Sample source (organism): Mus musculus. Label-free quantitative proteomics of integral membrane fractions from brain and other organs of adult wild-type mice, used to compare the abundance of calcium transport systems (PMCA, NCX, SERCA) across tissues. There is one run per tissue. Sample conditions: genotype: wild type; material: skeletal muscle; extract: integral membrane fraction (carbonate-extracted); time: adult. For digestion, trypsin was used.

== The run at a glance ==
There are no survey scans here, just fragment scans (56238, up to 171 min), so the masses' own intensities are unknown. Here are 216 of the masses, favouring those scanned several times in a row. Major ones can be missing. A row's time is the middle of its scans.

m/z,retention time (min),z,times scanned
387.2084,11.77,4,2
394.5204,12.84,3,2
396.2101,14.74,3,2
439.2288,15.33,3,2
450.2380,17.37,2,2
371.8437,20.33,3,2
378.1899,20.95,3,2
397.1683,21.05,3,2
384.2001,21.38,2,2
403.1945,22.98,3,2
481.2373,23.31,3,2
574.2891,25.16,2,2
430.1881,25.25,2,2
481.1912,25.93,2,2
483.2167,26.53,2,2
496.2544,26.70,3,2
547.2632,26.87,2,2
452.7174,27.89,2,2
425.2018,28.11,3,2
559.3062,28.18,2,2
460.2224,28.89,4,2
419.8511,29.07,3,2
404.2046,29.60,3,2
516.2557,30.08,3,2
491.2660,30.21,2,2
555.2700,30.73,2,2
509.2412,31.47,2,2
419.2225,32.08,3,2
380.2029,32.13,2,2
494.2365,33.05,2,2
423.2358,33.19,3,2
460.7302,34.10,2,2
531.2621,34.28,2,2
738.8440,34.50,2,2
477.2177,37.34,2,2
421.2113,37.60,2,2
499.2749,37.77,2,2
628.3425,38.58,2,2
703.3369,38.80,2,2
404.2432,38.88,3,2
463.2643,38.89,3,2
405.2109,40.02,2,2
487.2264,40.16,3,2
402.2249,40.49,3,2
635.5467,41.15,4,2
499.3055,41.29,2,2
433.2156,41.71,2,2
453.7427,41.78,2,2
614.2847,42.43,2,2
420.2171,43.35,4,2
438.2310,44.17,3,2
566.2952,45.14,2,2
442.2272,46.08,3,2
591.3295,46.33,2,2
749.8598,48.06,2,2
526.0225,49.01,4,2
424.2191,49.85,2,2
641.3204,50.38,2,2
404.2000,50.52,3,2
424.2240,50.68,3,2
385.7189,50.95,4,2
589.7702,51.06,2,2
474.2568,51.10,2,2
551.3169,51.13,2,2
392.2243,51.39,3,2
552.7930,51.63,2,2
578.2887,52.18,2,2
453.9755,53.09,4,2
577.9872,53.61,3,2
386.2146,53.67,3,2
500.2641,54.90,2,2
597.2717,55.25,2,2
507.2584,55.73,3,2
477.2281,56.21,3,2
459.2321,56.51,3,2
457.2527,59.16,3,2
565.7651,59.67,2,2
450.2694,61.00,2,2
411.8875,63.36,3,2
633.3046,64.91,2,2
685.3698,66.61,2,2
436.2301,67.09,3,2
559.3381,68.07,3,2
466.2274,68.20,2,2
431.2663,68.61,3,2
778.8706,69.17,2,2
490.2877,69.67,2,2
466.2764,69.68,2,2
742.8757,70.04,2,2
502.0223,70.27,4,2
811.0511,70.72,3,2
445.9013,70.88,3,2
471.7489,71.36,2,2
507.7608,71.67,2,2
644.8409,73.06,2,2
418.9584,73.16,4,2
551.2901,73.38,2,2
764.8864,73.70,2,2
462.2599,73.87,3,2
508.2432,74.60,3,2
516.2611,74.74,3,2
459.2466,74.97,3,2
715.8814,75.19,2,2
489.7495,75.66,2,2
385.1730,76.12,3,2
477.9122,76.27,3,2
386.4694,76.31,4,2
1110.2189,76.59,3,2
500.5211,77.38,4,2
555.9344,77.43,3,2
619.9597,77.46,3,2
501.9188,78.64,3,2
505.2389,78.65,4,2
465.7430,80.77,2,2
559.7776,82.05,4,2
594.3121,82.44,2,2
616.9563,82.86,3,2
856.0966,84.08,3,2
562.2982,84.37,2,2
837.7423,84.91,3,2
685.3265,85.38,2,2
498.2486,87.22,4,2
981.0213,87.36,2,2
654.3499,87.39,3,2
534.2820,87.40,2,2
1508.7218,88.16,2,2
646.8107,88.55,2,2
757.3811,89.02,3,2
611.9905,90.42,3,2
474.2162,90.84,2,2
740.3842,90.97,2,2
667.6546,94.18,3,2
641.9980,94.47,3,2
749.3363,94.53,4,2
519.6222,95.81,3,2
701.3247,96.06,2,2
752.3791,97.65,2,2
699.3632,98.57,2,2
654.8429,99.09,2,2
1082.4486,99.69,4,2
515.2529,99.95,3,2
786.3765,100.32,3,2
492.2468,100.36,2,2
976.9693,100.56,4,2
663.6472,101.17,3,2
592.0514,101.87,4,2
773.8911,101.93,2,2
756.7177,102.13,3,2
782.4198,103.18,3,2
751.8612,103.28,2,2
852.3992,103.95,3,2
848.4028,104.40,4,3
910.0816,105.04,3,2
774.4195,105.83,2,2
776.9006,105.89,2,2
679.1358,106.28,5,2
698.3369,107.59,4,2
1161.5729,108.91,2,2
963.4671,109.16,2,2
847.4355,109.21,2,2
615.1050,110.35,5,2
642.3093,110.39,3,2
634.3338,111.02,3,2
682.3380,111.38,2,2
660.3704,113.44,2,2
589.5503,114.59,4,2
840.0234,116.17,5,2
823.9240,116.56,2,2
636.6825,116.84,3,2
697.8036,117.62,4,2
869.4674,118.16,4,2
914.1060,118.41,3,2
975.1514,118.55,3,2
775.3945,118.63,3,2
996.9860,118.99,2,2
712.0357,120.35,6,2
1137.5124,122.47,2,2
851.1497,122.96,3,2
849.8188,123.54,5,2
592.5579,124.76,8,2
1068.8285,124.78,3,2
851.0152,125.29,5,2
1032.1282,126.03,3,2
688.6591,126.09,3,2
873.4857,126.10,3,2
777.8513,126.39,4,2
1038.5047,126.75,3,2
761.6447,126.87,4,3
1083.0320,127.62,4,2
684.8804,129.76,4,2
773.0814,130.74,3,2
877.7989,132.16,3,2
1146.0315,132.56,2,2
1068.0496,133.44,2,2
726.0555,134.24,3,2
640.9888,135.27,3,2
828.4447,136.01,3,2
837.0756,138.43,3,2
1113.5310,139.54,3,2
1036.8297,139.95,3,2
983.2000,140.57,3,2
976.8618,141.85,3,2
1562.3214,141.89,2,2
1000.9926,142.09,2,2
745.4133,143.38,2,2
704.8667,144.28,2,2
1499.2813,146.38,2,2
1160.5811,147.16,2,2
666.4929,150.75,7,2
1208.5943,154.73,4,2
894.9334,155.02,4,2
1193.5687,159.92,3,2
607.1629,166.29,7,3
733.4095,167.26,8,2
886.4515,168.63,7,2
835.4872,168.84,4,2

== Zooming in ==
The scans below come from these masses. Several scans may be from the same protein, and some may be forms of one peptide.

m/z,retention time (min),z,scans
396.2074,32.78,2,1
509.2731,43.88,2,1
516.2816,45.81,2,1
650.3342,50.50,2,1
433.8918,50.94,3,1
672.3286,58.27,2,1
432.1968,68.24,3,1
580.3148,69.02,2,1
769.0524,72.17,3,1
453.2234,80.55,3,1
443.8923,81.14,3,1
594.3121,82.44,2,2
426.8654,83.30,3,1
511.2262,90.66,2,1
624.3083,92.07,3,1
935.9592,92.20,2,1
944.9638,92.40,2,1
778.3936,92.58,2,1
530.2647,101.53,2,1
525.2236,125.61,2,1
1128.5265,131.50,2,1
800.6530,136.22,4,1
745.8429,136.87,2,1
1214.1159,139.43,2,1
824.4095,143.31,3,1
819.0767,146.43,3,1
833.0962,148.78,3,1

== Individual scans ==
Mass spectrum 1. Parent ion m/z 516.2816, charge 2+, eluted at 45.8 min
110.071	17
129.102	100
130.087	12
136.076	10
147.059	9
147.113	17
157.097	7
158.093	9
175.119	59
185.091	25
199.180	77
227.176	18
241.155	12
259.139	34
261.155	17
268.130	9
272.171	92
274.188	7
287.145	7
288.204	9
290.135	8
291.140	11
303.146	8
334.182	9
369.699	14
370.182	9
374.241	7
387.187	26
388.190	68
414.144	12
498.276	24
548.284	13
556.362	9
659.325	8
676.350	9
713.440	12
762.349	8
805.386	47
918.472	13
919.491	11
Fragment ions:
y1: 147.113
y2: 261.155
y3: 374.241
y4: 548.284
y5: 676.350
y6: 805.386
y7: 918.472
b2: 227.176
y1-H2O: 129.102
y1-NH3: 130.087
y5-NH3: 659.325
a2: 199.180
Matches: {"IIEQC(pam)LNK": 0.90}

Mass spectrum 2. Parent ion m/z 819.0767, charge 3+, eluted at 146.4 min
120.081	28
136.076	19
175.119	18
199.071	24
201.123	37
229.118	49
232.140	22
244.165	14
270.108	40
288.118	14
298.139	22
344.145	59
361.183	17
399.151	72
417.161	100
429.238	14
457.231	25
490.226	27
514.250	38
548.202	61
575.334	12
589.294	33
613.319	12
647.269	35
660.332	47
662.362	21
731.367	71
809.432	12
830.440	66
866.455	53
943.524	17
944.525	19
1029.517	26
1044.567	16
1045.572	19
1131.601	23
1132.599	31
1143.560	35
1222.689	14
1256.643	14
Fragment ions:
y1: 175.119
y5: 575.334
y6: 662.362
y7: 809.432
y8: 866.455
y9: 1029.517
y10: 1143.560
y11: 1256.643
b2: 229.118
b3: 344.145
b4: 457.231
b5: 514.250
b6: 613.319
a2: 201.123
TAED internal: 417.161
F immonium: 120.081
Y immonium: 136.076
Matches: {"(fo)-TVDIGVVTAEDALNYGFSGVMLR": 0.80, "T(fo)VDIGVVTAEDALNYGFSGVMLR": 0.05}

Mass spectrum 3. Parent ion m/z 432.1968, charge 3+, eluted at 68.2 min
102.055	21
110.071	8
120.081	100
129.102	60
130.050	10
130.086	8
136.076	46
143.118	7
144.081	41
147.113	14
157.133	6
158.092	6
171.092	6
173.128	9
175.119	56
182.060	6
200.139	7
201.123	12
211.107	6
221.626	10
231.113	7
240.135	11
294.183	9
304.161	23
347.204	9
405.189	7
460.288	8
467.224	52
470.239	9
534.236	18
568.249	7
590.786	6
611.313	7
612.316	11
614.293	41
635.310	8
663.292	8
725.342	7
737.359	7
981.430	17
Fragment ions:
y1: 175.119
y2: 304.161
y3: 467.224
y4: 614.293
y1-NH3: 158.092
b2-H2O: 240.135
b4-H2O: 534.236
b5-H2O: 663.292
a1: 102.055
F immonium: 120.081
Y immonium: 136.076
Matches: {"EKM(ox)FEFYER": 0.99}

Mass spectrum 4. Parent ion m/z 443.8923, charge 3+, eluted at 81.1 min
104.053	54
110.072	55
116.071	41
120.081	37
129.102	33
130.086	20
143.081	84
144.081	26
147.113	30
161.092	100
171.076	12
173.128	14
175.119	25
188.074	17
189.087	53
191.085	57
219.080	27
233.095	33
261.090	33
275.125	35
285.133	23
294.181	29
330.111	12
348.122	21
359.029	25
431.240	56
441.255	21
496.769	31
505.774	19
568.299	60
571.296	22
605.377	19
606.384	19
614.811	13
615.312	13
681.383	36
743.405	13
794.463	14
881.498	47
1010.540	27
Fragment ions:
y1: 147.113
y2: 294.181
y3: 431.240
y4: 568.299
y5: 681.383
y6: 794.463
y7: 881.498
y7++: 441.255
y8: 1010.540
y8++: 505.774
y9++: 571.296
y10++: 614.811
b2: 189.087
y1-H2O: 129.102
y1-NH3: 130.086
y8-H2O++: 496.769
b2-H2O: 171.076
a2: 161.092
SM-CO internal: 191.085
SM internal: 219.080
ME-CO internal: 233.095
ME internal: 261.090
HH internal: 275.125
HF internal: 285.133
SME-H2O internal: 330.111
SME internal: 348.122
M immonium: 104.053
H immonium: 110.072
F immonium: 120.081
y10++ iso1: 615.312
Matches: {"TSMESLIHHFK": 0.99}

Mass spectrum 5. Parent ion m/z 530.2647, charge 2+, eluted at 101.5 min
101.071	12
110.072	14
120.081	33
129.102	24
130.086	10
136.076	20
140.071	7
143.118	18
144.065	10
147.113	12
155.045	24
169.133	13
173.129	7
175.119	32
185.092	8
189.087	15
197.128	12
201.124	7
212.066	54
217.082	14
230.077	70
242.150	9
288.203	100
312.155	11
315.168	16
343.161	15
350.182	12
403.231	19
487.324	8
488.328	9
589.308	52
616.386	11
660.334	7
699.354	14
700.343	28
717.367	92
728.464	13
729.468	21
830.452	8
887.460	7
Fragment ions:
y1: 175.119
y2: 288.203
y3: 403.231
y4: 589.308
y5: 717.367
y6: 830.452
b3: 230.077
b4: 343.161
y5-H2O: 699.354
y5-NH3: 700.343
y5-H2O++: 350.182
b2-H2O: 155.045
b3-H2O: 212.066
a4: 315.168
IQ internal: 242.150
Q immonium: 101.071
Matches: {"(fo)-GSGIQWDLR": 0.90}

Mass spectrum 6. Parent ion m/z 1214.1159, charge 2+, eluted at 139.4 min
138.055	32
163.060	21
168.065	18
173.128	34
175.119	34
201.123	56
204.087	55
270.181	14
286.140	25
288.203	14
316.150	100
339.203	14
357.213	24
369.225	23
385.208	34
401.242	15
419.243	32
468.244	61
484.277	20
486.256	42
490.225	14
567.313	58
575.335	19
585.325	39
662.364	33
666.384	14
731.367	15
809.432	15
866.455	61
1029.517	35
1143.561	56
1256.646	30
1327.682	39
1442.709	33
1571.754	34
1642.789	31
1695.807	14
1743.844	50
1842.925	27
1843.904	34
Fragment ions:
y1: 175.119
y2: 288.203
y3: 419.243
y5: 575.335
y6: 662.364
y7: 809.432
y8: 866.455
y9: 1029.517
y10: 1143.561
y11: 1256.646
y12: 1327.682
y13: 1442.709
y14: 1571.754
y15: 1642.789
y16: 1743.844
b2: 201.123
b3: 316.150
b5: 486.256
b6: 585.325
b5-H2O: 468.244
b6-H2O: 567.313
b7-H2O: 666.384
a2: 173.128
IGV internal: 270.181
DIG internal: 286.140
GVVT internal: 357.213
VDIG internal: 385.208
Matches: {"TVDIGVVTAEDALNYGFSGVMLR": 0.99}

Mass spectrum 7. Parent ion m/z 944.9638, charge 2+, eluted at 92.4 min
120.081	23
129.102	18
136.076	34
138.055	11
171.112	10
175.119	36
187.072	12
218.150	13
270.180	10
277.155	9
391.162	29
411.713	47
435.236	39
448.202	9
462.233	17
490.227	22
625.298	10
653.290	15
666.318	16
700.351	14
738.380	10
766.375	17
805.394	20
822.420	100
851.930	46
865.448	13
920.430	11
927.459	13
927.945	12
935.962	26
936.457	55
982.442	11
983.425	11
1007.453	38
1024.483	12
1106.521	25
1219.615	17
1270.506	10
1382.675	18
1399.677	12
Fragment ions:
y1: 175.119
y3: 435.236
y7: 822.420
y9: 1024.483
y12: 1399.677
y12++: 700.351
y15++: 851.930
b2: 187.072
b4: 391.162
b5: 490.227
b6: 653.290
b7: 766.375
b8: 865.448
y7-NH3: 805.394
y8-NH3: 920.430
y9-NH3: 1007.453
y11-NH3: 1219.615
y12-NH3: 1382.675
b11-H2O: 1106.521
a5: 462.233
a6: 625.298
a7: 738.380
p-H2O++: 935.962
p-NH3++: 936.457
YL internal: 277.155
F immonium: 120.081
Y immonium: 136.076
Matches: {"GEFGVYLVSDGSSRPYR": 0.99}

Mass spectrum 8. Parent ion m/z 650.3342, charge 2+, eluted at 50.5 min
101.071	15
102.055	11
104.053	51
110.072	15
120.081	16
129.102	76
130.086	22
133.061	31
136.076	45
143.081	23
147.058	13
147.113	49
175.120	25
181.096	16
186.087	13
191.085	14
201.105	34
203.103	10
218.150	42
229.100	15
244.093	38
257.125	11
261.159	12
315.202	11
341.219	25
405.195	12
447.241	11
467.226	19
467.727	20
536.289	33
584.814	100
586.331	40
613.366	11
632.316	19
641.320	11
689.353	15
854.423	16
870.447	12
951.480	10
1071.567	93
Fragment ions:
y1: 147.113
y2: 218.150
y10: 1071.567
y10++: 536.289
y11++: 584.814
b2: 229.100
y1-H2O: 129.102
y1-NH3: 130.086
a2: 201.105
E immonium: 102.055
M immonium: 104.053
Matches: {"MPPGEIKVDDAK": 0.90}

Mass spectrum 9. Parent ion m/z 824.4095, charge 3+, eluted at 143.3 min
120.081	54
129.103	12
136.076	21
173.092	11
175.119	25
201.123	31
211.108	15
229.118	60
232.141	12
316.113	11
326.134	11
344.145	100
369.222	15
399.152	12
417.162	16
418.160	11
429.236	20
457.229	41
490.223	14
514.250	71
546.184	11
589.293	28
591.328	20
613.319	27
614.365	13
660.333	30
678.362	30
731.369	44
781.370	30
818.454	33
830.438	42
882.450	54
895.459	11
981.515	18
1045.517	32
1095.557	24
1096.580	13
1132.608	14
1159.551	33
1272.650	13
Fragment ions:
y1: 175.119
y5: 591.328
y6: 678.362
y8: 882.450
y9: 1045.517
y10: 1159.551
y11: 1272.650
b2: 229.118
b3: 344.145
b4: 457.229
b5: 514.250
b6: 613.319
y6-CH4SO: 614.365
y8-CH4SO: 818.454
y9-CH4SO: 981.515
y10-CH4SO: 1095.557
b2-H2O: 211.108
b3-H2O: 326.134
a2: 201.123
a4: 429.236
TA internal: 173.092
AED internal: 316.113
TAED internal: 417.162
F immonium: 120.081
Y immonium: 136.076
Matches: {"(fo)-TVDIGVVTAEDALNYGFSGVM(ox)LR": 0.90}

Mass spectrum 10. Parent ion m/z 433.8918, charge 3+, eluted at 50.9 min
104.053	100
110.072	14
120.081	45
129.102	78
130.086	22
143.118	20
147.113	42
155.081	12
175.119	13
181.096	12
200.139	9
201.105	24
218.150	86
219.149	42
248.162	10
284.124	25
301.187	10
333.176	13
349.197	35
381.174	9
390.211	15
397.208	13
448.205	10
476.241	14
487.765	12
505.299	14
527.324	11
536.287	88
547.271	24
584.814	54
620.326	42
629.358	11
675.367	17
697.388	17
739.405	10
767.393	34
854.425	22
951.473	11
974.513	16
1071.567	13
Same neutral mass as scan 8, at another charge and at about the same time. The peaks in common include scan 8's y1, y2, y10, y10++ and y11++.
Fragment ions:
y1: 147.113
y2: 218.150
y3: 333.176
y4: 448.205
y5: 547.271
y6: 675.367
y9: 974.513
y9++: 487.765
y10: 1071.567
y10++: 536.287
y11++: 584.814
y11+++: 390.211
y1-H2O: 129.102
y1-NH3: 130.086
y2-H2O: 200.139
a2: 201.105
PG internal: 155.081
PGE internal: 284.124
PPGE internal: 381.174
PGEI internal: 397.208
M immonium: 104.053
Matches: {"MPPGEIKVDDAK": 0.99}

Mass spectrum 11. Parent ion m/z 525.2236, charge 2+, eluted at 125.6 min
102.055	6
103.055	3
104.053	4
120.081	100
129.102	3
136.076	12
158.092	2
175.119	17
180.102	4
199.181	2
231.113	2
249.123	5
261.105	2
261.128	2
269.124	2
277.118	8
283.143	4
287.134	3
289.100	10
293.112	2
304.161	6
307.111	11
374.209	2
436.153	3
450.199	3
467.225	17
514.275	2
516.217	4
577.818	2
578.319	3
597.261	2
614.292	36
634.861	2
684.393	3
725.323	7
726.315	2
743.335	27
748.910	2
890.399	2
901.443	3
Relative to scan 3, the neutral mass is about 245.14 Da lighter. The peaks in common include that scan's y1, y2, y3 and y4.
Fragment ions:
y1: 175.119
y2: 304.161
y3: 467.225
y4: 614.292
y5: 743.335
y6: 890.399
b2: 307.111
b3: 436.153
y1-NH3: 158.092
y2-NH3: 287.134
y3-NH3: 450.199
y4-NH3: 597.261
y5-H2O: 725.323
y5-NH3: 726.315
b2-H2O: 289.100
p-H2O++: 516.217
FE-CO internal: 249.123
FE internal: 277.118
YE internal: 293.112
E immonium: 102.055
M immonium: 104.053
F immonium: 120.081
Y immonium: 136.076
Matches: {"(fo)-MFEFYER": 0.85}

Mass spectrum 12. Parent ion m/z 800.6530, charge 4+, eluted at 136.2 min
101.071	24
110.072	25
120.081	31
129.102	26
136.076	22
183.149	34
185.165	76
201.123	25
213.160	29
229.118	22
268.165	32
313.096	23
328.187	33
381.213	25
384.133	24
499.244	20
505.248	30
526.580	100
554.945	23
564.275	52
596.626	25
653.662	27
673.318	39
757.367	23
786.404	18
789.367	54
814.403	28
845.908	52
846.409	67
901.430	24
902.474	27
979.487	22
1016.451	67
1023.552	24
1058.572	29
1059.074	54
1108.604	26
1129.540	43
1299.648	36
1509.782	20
Fragment ions:
y3: 381.213
y5: 673.318
y6: 786.404
y7: 901.430
y8: 1016.451
y9: 1129.540
y11: 1299.648
y13: 1509.782
b2: 313.096
b3: 384.133
b14++: 789.367
b14+++: 526.580
b15++: 845.908
b15+++: 564.275
b16+++: 596.626
b18++: 979.487
y1-H2O: 129.102
DL-CO internal: 201.123
DL internal: 229.118
PLG internal: 268.165
Q immonium: 101.071
H immonium: 110.072
F immonium: 120.081
Y immonium: 136.076
b15++ iso1: 846.409
Matches: {"(fo)-M(ox)HAAYIRPGGVHQDLPLGLLDDIYEFSK": 0.30}

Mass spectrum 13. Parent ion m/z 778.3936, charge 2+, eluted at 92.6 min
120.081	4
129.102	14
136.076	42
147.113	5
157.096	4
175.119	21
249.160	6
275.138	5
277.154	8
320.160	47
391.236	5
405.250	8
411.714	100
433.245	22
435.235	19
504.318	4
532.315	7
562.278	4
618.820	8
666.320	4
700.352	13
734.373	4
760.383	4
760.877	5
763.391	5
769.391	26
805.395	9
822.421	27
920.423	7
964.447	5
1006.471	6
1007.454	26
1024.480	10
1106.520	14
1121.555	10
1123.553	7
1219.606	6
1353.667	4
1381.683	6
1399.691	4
Against scan 7, this peptide measures about 333.14 Da lighter. Recurring here: that scan's y1, y3, y7, y9, y12 and y12++. Moved by the same mass: that scan's b7 to 433.245 (b4 here), b8 to 532.315 (b5 here).
Fragment ions:
y1: 175.119
y3: 435.235
y7: 822.421
y7++: 411.714
y9: 1024.480
y10: 1123.553
y10++: 562.278
y11++: 618.820
y12: 1399.691
y12++: 700.352
b2: 157.096
b3: 320.160
b4: 433.245
b5: 532.315
b7: 734.373
b11: 1121.555
b13: 1381.683
y7-NH3: 805.395
y8-NH3: 920.423
y9-H2O: 1006.471
y9-NH3: 1007.454
y10-NH3: 1106.520
y11-NH3: 1219.606
a2: 129.102
a4: 405.250
a5: 504.318
p-H2O++: 769.391
YL-CO internal: 249.160
YL internal: 277.154
Y immonium: 136.076
Matches: {"GVYLVSDGSSRPYR": 0.99}

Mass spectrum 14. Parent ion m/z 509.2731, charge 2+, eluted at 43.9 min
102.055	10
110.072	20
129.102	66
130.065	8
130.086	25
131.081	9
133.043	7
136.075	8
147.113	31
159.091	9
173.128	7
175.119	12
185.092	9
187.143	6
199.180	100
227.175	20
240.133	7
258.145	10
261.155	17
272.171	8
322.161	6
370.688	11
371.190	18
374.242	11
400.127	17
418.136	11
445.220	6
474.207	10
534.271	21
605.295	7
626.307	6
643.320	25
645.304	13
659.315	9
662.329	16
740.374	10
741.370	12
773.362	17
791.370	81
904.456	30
Against scan 1, the neutral mass is about 14.02 Da lighter. Shared peaks include scan 1's b2, y1, y2 and y3. Shifted by that mass: that scan's y4 to 534.271, y5 to 662.329, y6 to 791.370, y7 to 904.456.
Fragment ions:
y1: 147.113
y2: 261.155
y3: 374.242
y4: 534.271
y5: 662.329
y6: 791.370
y7: 904.456
b2: 227.175
y1-H2O: 129.102
y1-NH3: 130.086
y5-NH3: 645.304
y6-H2O: 773.362
a2: 199.180
IEQ internal: 371.190
EQC(cam)-H2O internal: 400.127
EQC(cam) internal: 418.136
E immonium: 102.055
C(cam) immonium: 133.043
Matches: {"IIEQC(cam)LNK": 0.99}

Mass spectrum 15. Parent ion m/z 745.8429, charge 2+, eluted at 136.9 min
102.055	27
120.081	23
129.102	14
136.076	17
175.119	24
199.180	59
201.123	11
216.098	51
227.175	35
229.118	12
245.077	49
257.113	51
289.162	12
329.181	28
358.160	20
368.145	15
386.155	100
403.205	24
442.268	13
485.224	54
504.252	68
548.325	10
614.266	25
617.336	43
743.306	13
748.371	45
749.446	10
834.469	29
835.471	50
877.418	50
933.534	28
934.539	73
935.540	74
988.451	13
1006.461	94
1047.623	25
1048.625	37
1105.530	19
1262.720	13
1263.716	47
Fragment ions:
y1: 175.119
y2: 289.162
y3: 403.205
y4: 504.252
y5: 617.336
y6: 748.371
y7: 877.418
y8: 1006.461
y9: 1105.530
b2: 257.113
b3: 386.155
b4: 485.224
b5: 614.266
b6: 743.306
y8-H2O: 988.451
b3-H2O: 368.145
a2: 229.118
a3: 358.160
TN internal: 216.098
DE internal: 245.077
LTN internal: 329.181
E immonium: 102.055
Matches: {"(fo)-IDEVEEMLTNNR": 0.90}

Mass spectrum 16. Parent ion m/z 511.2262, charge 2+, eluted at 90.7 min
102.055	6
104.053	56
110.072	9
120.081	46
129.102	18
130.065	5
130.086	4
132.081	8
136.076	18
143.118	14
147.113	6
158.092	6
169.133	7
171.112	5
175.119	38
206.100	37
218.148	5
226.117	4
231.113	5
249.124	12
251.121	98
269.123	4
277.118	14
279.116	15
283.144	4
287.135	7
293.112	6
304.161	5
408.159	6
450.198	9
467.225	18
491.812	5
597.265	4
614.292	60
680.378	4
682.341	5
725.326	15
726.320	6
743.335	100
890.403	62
Compared with scan 11, the neutral mass is about 27.99 Da lighter. Recurring here: that scan's y1, y2, y3, y4, y5 and y6. Moved by the same mass: scan 11's b2 to 279.116, b3 to 408.159.
Fragment ions:
y1: 175.119
y2: 304.161
y3: 467.225
y4: 614.292
y5: 743.335
y6: 890.403
b2: 279.116
b3: 408.159
y1-NH3: 158.092
y2-NH3: 287.135
y3-NH3: 450.198
y4-NH3: 597.265
y5-H2O: 725.326
a2: 251.121
FE-CO internal: 249.124
FE internal: 277.118
YE internal: 293.112
E immonium: 102.055
M immonium: 104.053
F immonium: 120.081
Y immonium: 136.076
Matches: {"MFEFYER": 0.99}

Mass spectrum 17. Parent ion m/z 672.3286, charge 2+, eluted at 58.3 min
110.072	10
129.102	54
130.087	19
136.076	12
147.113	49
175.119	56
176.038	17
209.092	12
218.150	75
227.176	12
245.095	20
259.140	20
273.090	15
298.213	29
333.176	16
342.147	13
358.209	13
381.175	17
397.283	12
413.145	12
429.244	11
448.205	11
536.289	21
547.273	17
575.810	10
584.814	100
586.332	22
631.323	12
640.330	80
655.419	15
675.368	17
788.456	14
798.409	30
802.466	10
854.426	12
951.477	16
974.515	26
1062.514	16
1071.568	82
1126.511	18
Relative to scan 8, the neutral mass is about 43.99 Da heavier. Recurring here: that scan's y1, y2, y10, y10++ and y11++. Moved by the same mass: scan 8's b2 to 273.090.
Fragment ions:
y1: 147.113
y2: 218.150
y3: 333.176
y4: 448.205
y5: 547.273
y6: 675.368
y7: 788.456
y9: 974.515
y10: 1071.568
y10++: 536.289
y11++: 584.814
b1: 176.038
b2: 273.090
b10: 1126.511
y1-H2O: 129.102
y1-NH3: 130.087
y11-H2O++: 575.810
b2-CH4SO: 209.092
b10-CH4SO: 1062.514
a2: 245.095
a3: 342.147
p-CH4SO++: 640.330
PPGE internal: 381.175
Matches: {"(fo)-M(ox)PPGEIKVDDAK": 0.90}

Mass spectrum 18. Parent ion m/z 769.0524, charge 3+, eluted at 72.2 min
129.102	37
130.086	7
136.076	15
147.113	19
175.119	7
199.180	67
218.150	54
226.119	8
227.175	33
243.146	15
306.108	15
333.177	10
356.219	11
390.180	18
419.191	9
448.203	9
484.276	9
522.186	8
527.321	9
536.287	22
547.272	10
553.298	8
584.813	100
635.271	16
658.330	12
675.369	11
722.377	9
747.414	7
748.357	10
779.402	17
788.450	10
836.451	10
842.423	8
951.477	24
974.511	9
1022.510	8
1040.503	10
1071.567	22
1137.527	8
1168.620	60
Against scan 17, this peptide measures about 961.49 Da heavier. The peaks in common include scan 17's y4, y5, y6, y7, y9, y10, y10++ and y11++. Shifted by that mass: that scan's b1 to 1137.527 (b9 here).
Fragment ions:
y1: 147.113
y2: 218.150
y3: 333.177
y4: 448.203
y5: 547.272
y6: 675.369
y7: 788.450
y9: 974.511
y10: 1071.567
y10++: 536.287
y11: 1168.620
y11++: 584.813
y12++: 658.330
y13++: 722.377
y14++: 779.402
b2: 227.175
b3: 356.219
b4: 484.276
b5: 635.271
b6: 748.357
b9: 1137.527
y1-H2O: 129.102
y1-NH3: 130.086
a2: 199.180
NK internal: 243.146
NKM(ox) internal: 390.180
IEQC(triox) internal: 522.186
Matches: {"IIEQC(triox)LNKM(ox)PPGEIKVDDAK": 0.90}

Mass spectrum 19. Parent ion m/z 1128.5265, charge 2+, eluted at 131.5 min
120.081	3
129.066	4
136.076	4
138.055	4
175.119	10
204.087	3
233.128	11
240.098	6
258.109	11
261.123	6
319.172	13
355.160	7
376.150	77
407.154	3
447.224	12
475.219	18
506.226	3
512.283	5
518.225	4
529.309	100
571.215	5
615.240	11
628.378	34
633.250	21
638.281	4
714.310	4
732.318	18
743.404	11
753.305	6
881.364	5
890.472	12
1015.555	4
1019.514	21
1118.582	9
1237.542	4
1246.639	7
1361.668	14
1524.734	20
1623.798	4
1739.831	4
Fragment ions:
y1: 175.119
y3: 319.172
y5: 529.309
y6: 628.378
y7: 743.404
y8: 890.472
y9: 1019.514
y10: 1118.582
y11: 1246.639
y12: 1361.668
y13: 1524.734
y14: 1623.798
b2: 258.109
b3: 355.160
b4: 518.225
b5: 633.250
b6: 732.318
b10: 1237.542
y5-NH3: 512.283
b2-H2O: 240.098
b5-H2O: 615.240
b6-H2O: 714.310
PY-CO internal: 233.128
PY internal: 261.123
PYD internal: 376.150
YDQ internal: 407.154
PYDV internal: 475.219
VYDQ internal: 506.226
PYDVY internal: 638.281
PYDVYD internal: 753.305
F immonium: 120.081
Y immonium: 136.076
Matches: {"(fo)-TQPYDVYDQVEFDVPIGSR": 0.80, "T(fo)QPYDVYDQVEFDVPIGSR": 0.05}

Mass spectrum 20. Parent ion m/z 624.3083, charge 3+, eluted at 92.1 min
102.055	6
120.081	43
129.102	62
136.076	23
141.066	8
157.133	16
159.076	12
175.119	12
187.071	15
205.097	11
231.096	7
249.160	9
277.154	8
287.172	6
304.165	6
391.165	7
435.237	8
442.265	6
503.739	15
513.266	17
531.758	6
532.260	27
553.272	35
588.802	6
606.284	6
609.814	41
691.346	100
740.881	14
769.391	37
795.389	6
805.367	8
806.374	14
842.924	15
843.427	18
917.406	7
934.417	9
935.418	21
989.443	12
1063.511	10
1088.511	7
Fragment ions:
y1: 175.119
y3: 435.237
y9++: 503.739
y10++: 553.272
y11++: 609.814
y12++: 691.346
y13++: 740.881
y14++: 769.391
y14+++: 513.266
y15++: 842.924
b2: 187.071
b4: 391.165
y9-NH3: 989.443
y10-NH3: 1088.511
a2: 159.076
FG internal: 205.097
YL-CO internal: 249.160
YL internal: 277.154
FGV internal: 304.165
E immonium: 102.055
F immonium: 120.081
Y immonium: 136.076
y15++ iso1: 843.427
Matches: {"GEFGVYLVSDGSS(-h2o)RPYR": 0.40, "GEFGVYLVSDGS(-h2o)SRPYR": 0.35, "GEFGVYLVSD(-h2o)GSSRPYR": 0.10}

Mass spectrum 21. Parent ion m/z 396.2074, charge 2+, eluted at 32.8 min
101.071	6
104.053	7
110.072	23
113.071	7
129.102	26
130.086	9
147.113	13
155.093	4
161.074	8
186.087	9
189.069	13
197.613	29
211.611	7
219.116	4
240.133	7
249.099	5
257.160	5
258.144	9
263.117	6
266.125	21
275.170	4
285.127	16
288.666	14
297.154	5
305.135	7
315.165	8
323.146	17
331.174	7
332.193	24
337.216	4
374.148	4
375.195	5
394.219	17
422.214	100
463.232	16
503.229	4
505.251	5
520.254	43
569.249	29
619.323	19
Fragment ions: none
Matches: not identified

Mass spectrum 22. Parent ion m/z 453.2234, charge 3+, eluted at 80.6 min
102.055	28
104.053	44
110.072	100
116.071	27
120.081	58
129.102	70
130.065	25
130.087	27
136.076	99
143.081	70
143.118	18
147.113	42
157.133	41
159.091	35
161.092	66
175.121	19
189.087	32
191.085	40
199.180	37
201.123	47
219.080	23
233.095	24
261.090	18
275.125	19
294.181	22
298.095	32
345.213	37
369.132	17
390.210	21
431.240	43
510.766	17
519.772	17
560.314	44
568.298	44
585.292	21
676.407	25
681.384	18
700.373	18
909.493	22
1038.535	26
Compared with scan 4, the neutral mass is about 27.99 Da heavier. Recurring here: scan 4's b2, y1, y2, y3, y4 and y5. Moved by the same mass, divided by the ion's charge: scan 4's y7 to 909.493, y8 to 1038.535, y8++ to 519.772, y9++ to 585.292.
Fragment ions:
y1: 147.113
y2: 294.181
y3: 431.240
y4: 568.298
y5: 681.384
y7: 909.493
y8: 1038.535
y8++: 519.772
y9++: 585.292
b2: 189.087
y1-H2O: 129.102
y1-NH3: 130.087
y8-H2O++: 510.766
a2: 161.092
SM-CO internal: 191.085
SM internal: 219.080
ME-CO internal: 233.095
ME internal: 261.090
HH internal: 275.125
E immonium: 102.055
M immonium: 104.053
H immonium: 110.072
F immonium: 120.081
Matches: {"TSMES(fo)LIHHFK": 0.90}

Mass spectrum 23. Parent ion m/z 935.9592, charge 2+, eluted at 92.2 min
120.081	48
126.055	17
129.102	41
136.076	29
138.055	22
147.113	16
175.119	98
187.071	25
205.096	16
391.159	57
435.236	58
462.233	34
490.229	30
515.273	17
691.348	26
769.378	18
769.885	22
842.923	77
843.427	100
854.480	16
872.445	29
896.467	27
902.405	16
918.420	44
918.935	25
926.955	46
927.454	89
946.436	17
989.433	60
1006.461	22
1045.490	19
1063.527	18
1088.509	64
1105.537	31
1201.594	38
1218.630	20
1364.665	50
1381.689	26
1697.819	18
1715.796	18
Fragment ions:
y1: 175.119
y3: 435.236
y9: 1006.461
y10: 1105.537
y11: 1218.630
y12: 1381.689
y12++: 691.348
y14++: 769.378
y15++: 842.923
b2: 187.071
b4: 391.159
b5: 490.229
y8-NH3: 902.405
y9-NH3: 989.433
y10-NH3: 1088.509
y11-NH3: 1201.594
y12-NH3: 1364.665
a5: 462.233
p-H2O++: 926.955
p-NH3++: 927.454
FG internal: 205.096
F immonium: 120.081
Y immonium: 136.076
y14++ iso1: 769.885
y15++ iso1: 843.427
Matches: {"GEFGVYLVSDGS(-h2o)SRPYR": 0.40, "GEFGVYLVSDGSS(-h2o)RPYR": 0.40, "GEFGVYLVSD(-h2o)GSSRPYR": 0.05}

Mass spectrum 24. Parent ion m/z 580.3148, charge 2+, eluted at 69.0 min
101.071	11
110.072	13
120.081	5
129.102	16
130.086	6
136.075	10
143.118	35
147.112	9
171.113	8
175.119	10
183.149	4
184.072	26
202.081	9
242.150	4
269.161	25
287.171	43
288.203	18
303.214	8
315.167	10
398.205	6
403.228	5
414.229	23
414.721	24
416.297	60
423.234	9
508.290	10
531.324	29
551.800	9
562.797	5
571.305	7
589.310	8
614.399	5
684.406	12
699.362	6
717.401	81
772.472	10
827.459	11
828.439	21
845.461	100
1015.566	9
Fragment ions:
y1: 147.112
y2: 303.214
y3: 416.297
y4: 531.324
y5: 717.401
y6: 845.461
y6++: 423.234
y8: 1015.566
y8++: 508.290
y9++: 551.800
b3: 202.081
b4: 315.167
y1-H2O: 129.102
y1-NH3: 130.086
y6-NH3: 828.439
y6-H2O++: 414.229
y6-NH3++: 414.721
b3-H2O: 184.072
a4: 287.171
p-H2O++: 571.305
GI-CO internal: 143.118
GI internal: 171.113
IQ internal: 242.150
Q immonium: 101.071
Matches: {"GSGIQWDLRK": 0.99}

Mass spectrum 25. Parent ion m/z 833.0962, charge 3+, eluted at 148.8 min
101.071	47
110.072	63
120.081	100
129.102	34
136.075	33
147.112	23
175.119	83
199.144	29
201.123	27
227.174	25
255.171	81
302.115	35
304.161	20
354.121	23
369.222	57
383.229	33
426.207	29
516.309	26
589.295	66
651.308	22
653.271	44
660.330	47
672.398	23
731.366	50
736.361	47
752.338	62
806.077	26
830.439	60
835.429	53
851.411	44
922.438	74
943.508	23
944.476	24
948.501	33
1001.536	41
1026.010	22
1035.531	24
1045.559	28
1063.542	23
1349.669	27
Fragment ions:
y1: 175.119
y5: 589.295
y6: 736.361
y7: 835.429
y9: 1063.542
y12: 1349.669
b3: 354.121
b6: 653.271
b7: 752.338
b8: 851.411
b8++: 426.207
b9: 922.438
b10: 1035.531
VV internal: 199.144
II internal: 227.174
Q immonium: 101.071
H immonium: 110.072
F immonium: 120.081
Matches: {"(fo)-GHMLADVVAIIGTQDIVFGEIDR": 0.80}

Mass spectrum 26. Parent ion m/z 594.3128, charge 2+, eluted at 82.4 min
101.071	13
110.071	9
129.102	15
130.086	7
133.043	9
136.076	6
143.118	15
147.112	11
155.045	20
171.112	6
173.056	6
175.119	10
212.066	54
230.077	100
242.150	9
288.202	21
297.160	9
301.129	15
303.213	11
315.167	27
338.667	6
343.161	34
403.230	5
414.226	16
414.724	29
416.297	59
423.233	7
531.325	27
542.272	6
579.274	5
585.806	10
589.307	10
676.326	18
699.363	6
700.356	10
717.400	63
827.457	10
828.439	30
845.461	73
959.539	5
Compared with scan 24, the neutral mass is about 28.00 Da heavier. Shared peaks include that scan's y1, y2, y3, y4, y5, y6 and y6++. Moved by the same mass: that scan's b3 to 230.077, b4 to 343.161.
Fragment ions:
y1: 147.112
y2: 303.213
y3: 416.297
y4: 531.325
y5: 717.400
y6: 845.461
y6++: 423.233
b2: 173.056
b3: 230.077
b4: 343.161
y1-H2O: 129.102
y1-NH3: 130.086
y6-H2O: 827.457
y6-NH3: 828.439
y6-H2O++: 414.226
y6-NH3++: 414.724
b2-H2O: 155.045
b3-H2O: 212.066
a4: 315.167
GI-CO internal: 143.118
GI internal: 171.112
IQ internal: 242.150
Q immonium: 101.071
Matches: {"(fo)-GSGIQWDLRK": 0.85}

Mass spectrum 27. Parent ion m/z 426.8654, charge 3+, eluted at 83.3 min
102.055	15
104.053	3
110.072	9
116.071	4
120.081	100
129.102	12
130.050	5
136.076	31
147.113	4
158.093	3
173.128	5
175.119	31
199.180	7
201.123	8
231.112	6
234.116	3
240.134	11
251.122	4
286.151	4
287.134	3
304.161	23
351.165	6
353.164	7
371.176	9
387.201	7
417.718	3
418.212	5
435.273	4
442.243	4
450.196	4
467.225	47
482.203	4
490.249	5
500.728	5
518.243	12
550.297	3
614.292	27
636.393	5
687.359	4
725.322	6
Against scan 3, the neutral mass is about 15.99 Da lighter. Recurring here: that scan's y1, y2, y3 and y4.
Fragment ions:
y1: 175.119
y2: 304.161
y3: 467.225
y3++: 234.116
y4: 614.292
y1-NH3: 158.093
y2-H2O: 286.151
y2-NH3: 287.134
y3-NH3: 450.196
y5-H2O: 725.322
b2-H2O: 240.134
b3-H2O: 371.176
b4-H2O: 518.243
a1: 102.055
M immonium: 104.053
F immonium: 120.081
Y immonium: 136.076
Matches: {"EKMFEFYER": 0.99}

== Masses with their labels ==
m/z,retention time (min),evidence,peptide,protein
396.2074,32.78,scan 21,no label,-
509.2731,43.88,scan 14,IIEQC(cam)LNK,Ndufs2
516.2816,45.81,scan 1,IIEQC(pam)LNK,Ndufs2
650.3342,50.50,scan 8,MPPGEIKVDDAK,Ndufs2
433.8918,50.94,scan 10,MPPGEIKVDDAK,Ndufs2
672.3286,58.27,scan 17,(fo)-M(ox)PPGEIKVDDAK,Ndufs2
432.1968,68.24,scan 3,EKM(ox)FEFYER,Ndufs2
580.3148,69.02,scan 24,GSGIQWDLRK,Ndufs2
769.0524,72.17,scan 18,IIEQC(triox)LNKM(ox)PPGEIKVDDAK,Ndufs2
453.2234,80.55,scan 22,TSMES(fo)LIHHFK,Ndufs2
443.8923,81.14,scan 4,TSMESLIHHFK,Ndufs2
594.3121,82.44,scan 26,(fo)-GSGIQWDLRK,Ndufs2
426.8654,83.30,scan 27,EKMFEFYER,Ndufs2
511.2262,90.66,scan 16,MFEFYER,Ndufs2
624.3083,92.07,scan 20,GEFGVYLVSDGSS(-h2o)RPYR (site uncertain),Ndufs2
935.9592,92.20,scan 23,GEFGVYLVSDGS(-h2o)SRPYR (site uncertain),Ndufs2
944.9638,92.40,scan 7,GEFGVYLVSDGSSRPYR,Ndufs2
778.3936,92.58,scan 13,GVYLVSDGSSRPYR,Ndufs2
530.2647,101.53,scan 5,(fo)-GSGIQWDLR,Ndufs2
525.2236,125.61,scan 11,(fo)-MFEFYER,Ndufs2
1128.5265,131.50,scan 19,(fo)-TQPYDVYDQVEFDVPIGSR (site uncertain),Ndufs2
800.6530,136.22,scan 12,(fo)-M(ox)HAAYIRPGGVHQDLPLGLLDDIYEFSK (only a guess),"Ndufs2, if the peptide is right"
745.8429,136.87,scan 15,(fo)-IDEVEEMLTNNR,Ndufs2
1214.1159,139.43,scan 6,TVDIGVVTAEDALNYGFSGVMLR,Ndufs2
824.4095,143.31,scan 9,(fo)-TVDIGVVTAEDALNYGFSGVM(ox)LR,Ndufs2
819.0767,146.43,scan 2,(fo)-TVDIGVVTAEDALNYGFSGVMLR (site uncertain),Ndufs2
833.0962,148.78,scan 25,(fo)-GHMLADVVAIIGTQDIVFGEIDR (uncertain),"Ndufs2, if the peptide is right"

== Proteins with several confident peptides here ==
- Scans 1, 2, 3, 4, 5, 6, 7, 8, 9, 10, 11, 13, 14, 15, 16, 17, 18, 19, 20, 22, 23, 24, 26 and 27: 13 peptides of NADH dehydrogenase [ubiquinone] iron-sulfur protein 2, mitochondrial (Ndufs2, Q91WD5). These scans cover residues 208-216, 255-266, 272-323, 343-362, 373-383 and 405-421 of its 463 residues. Scans 12 and 25 may belong here too.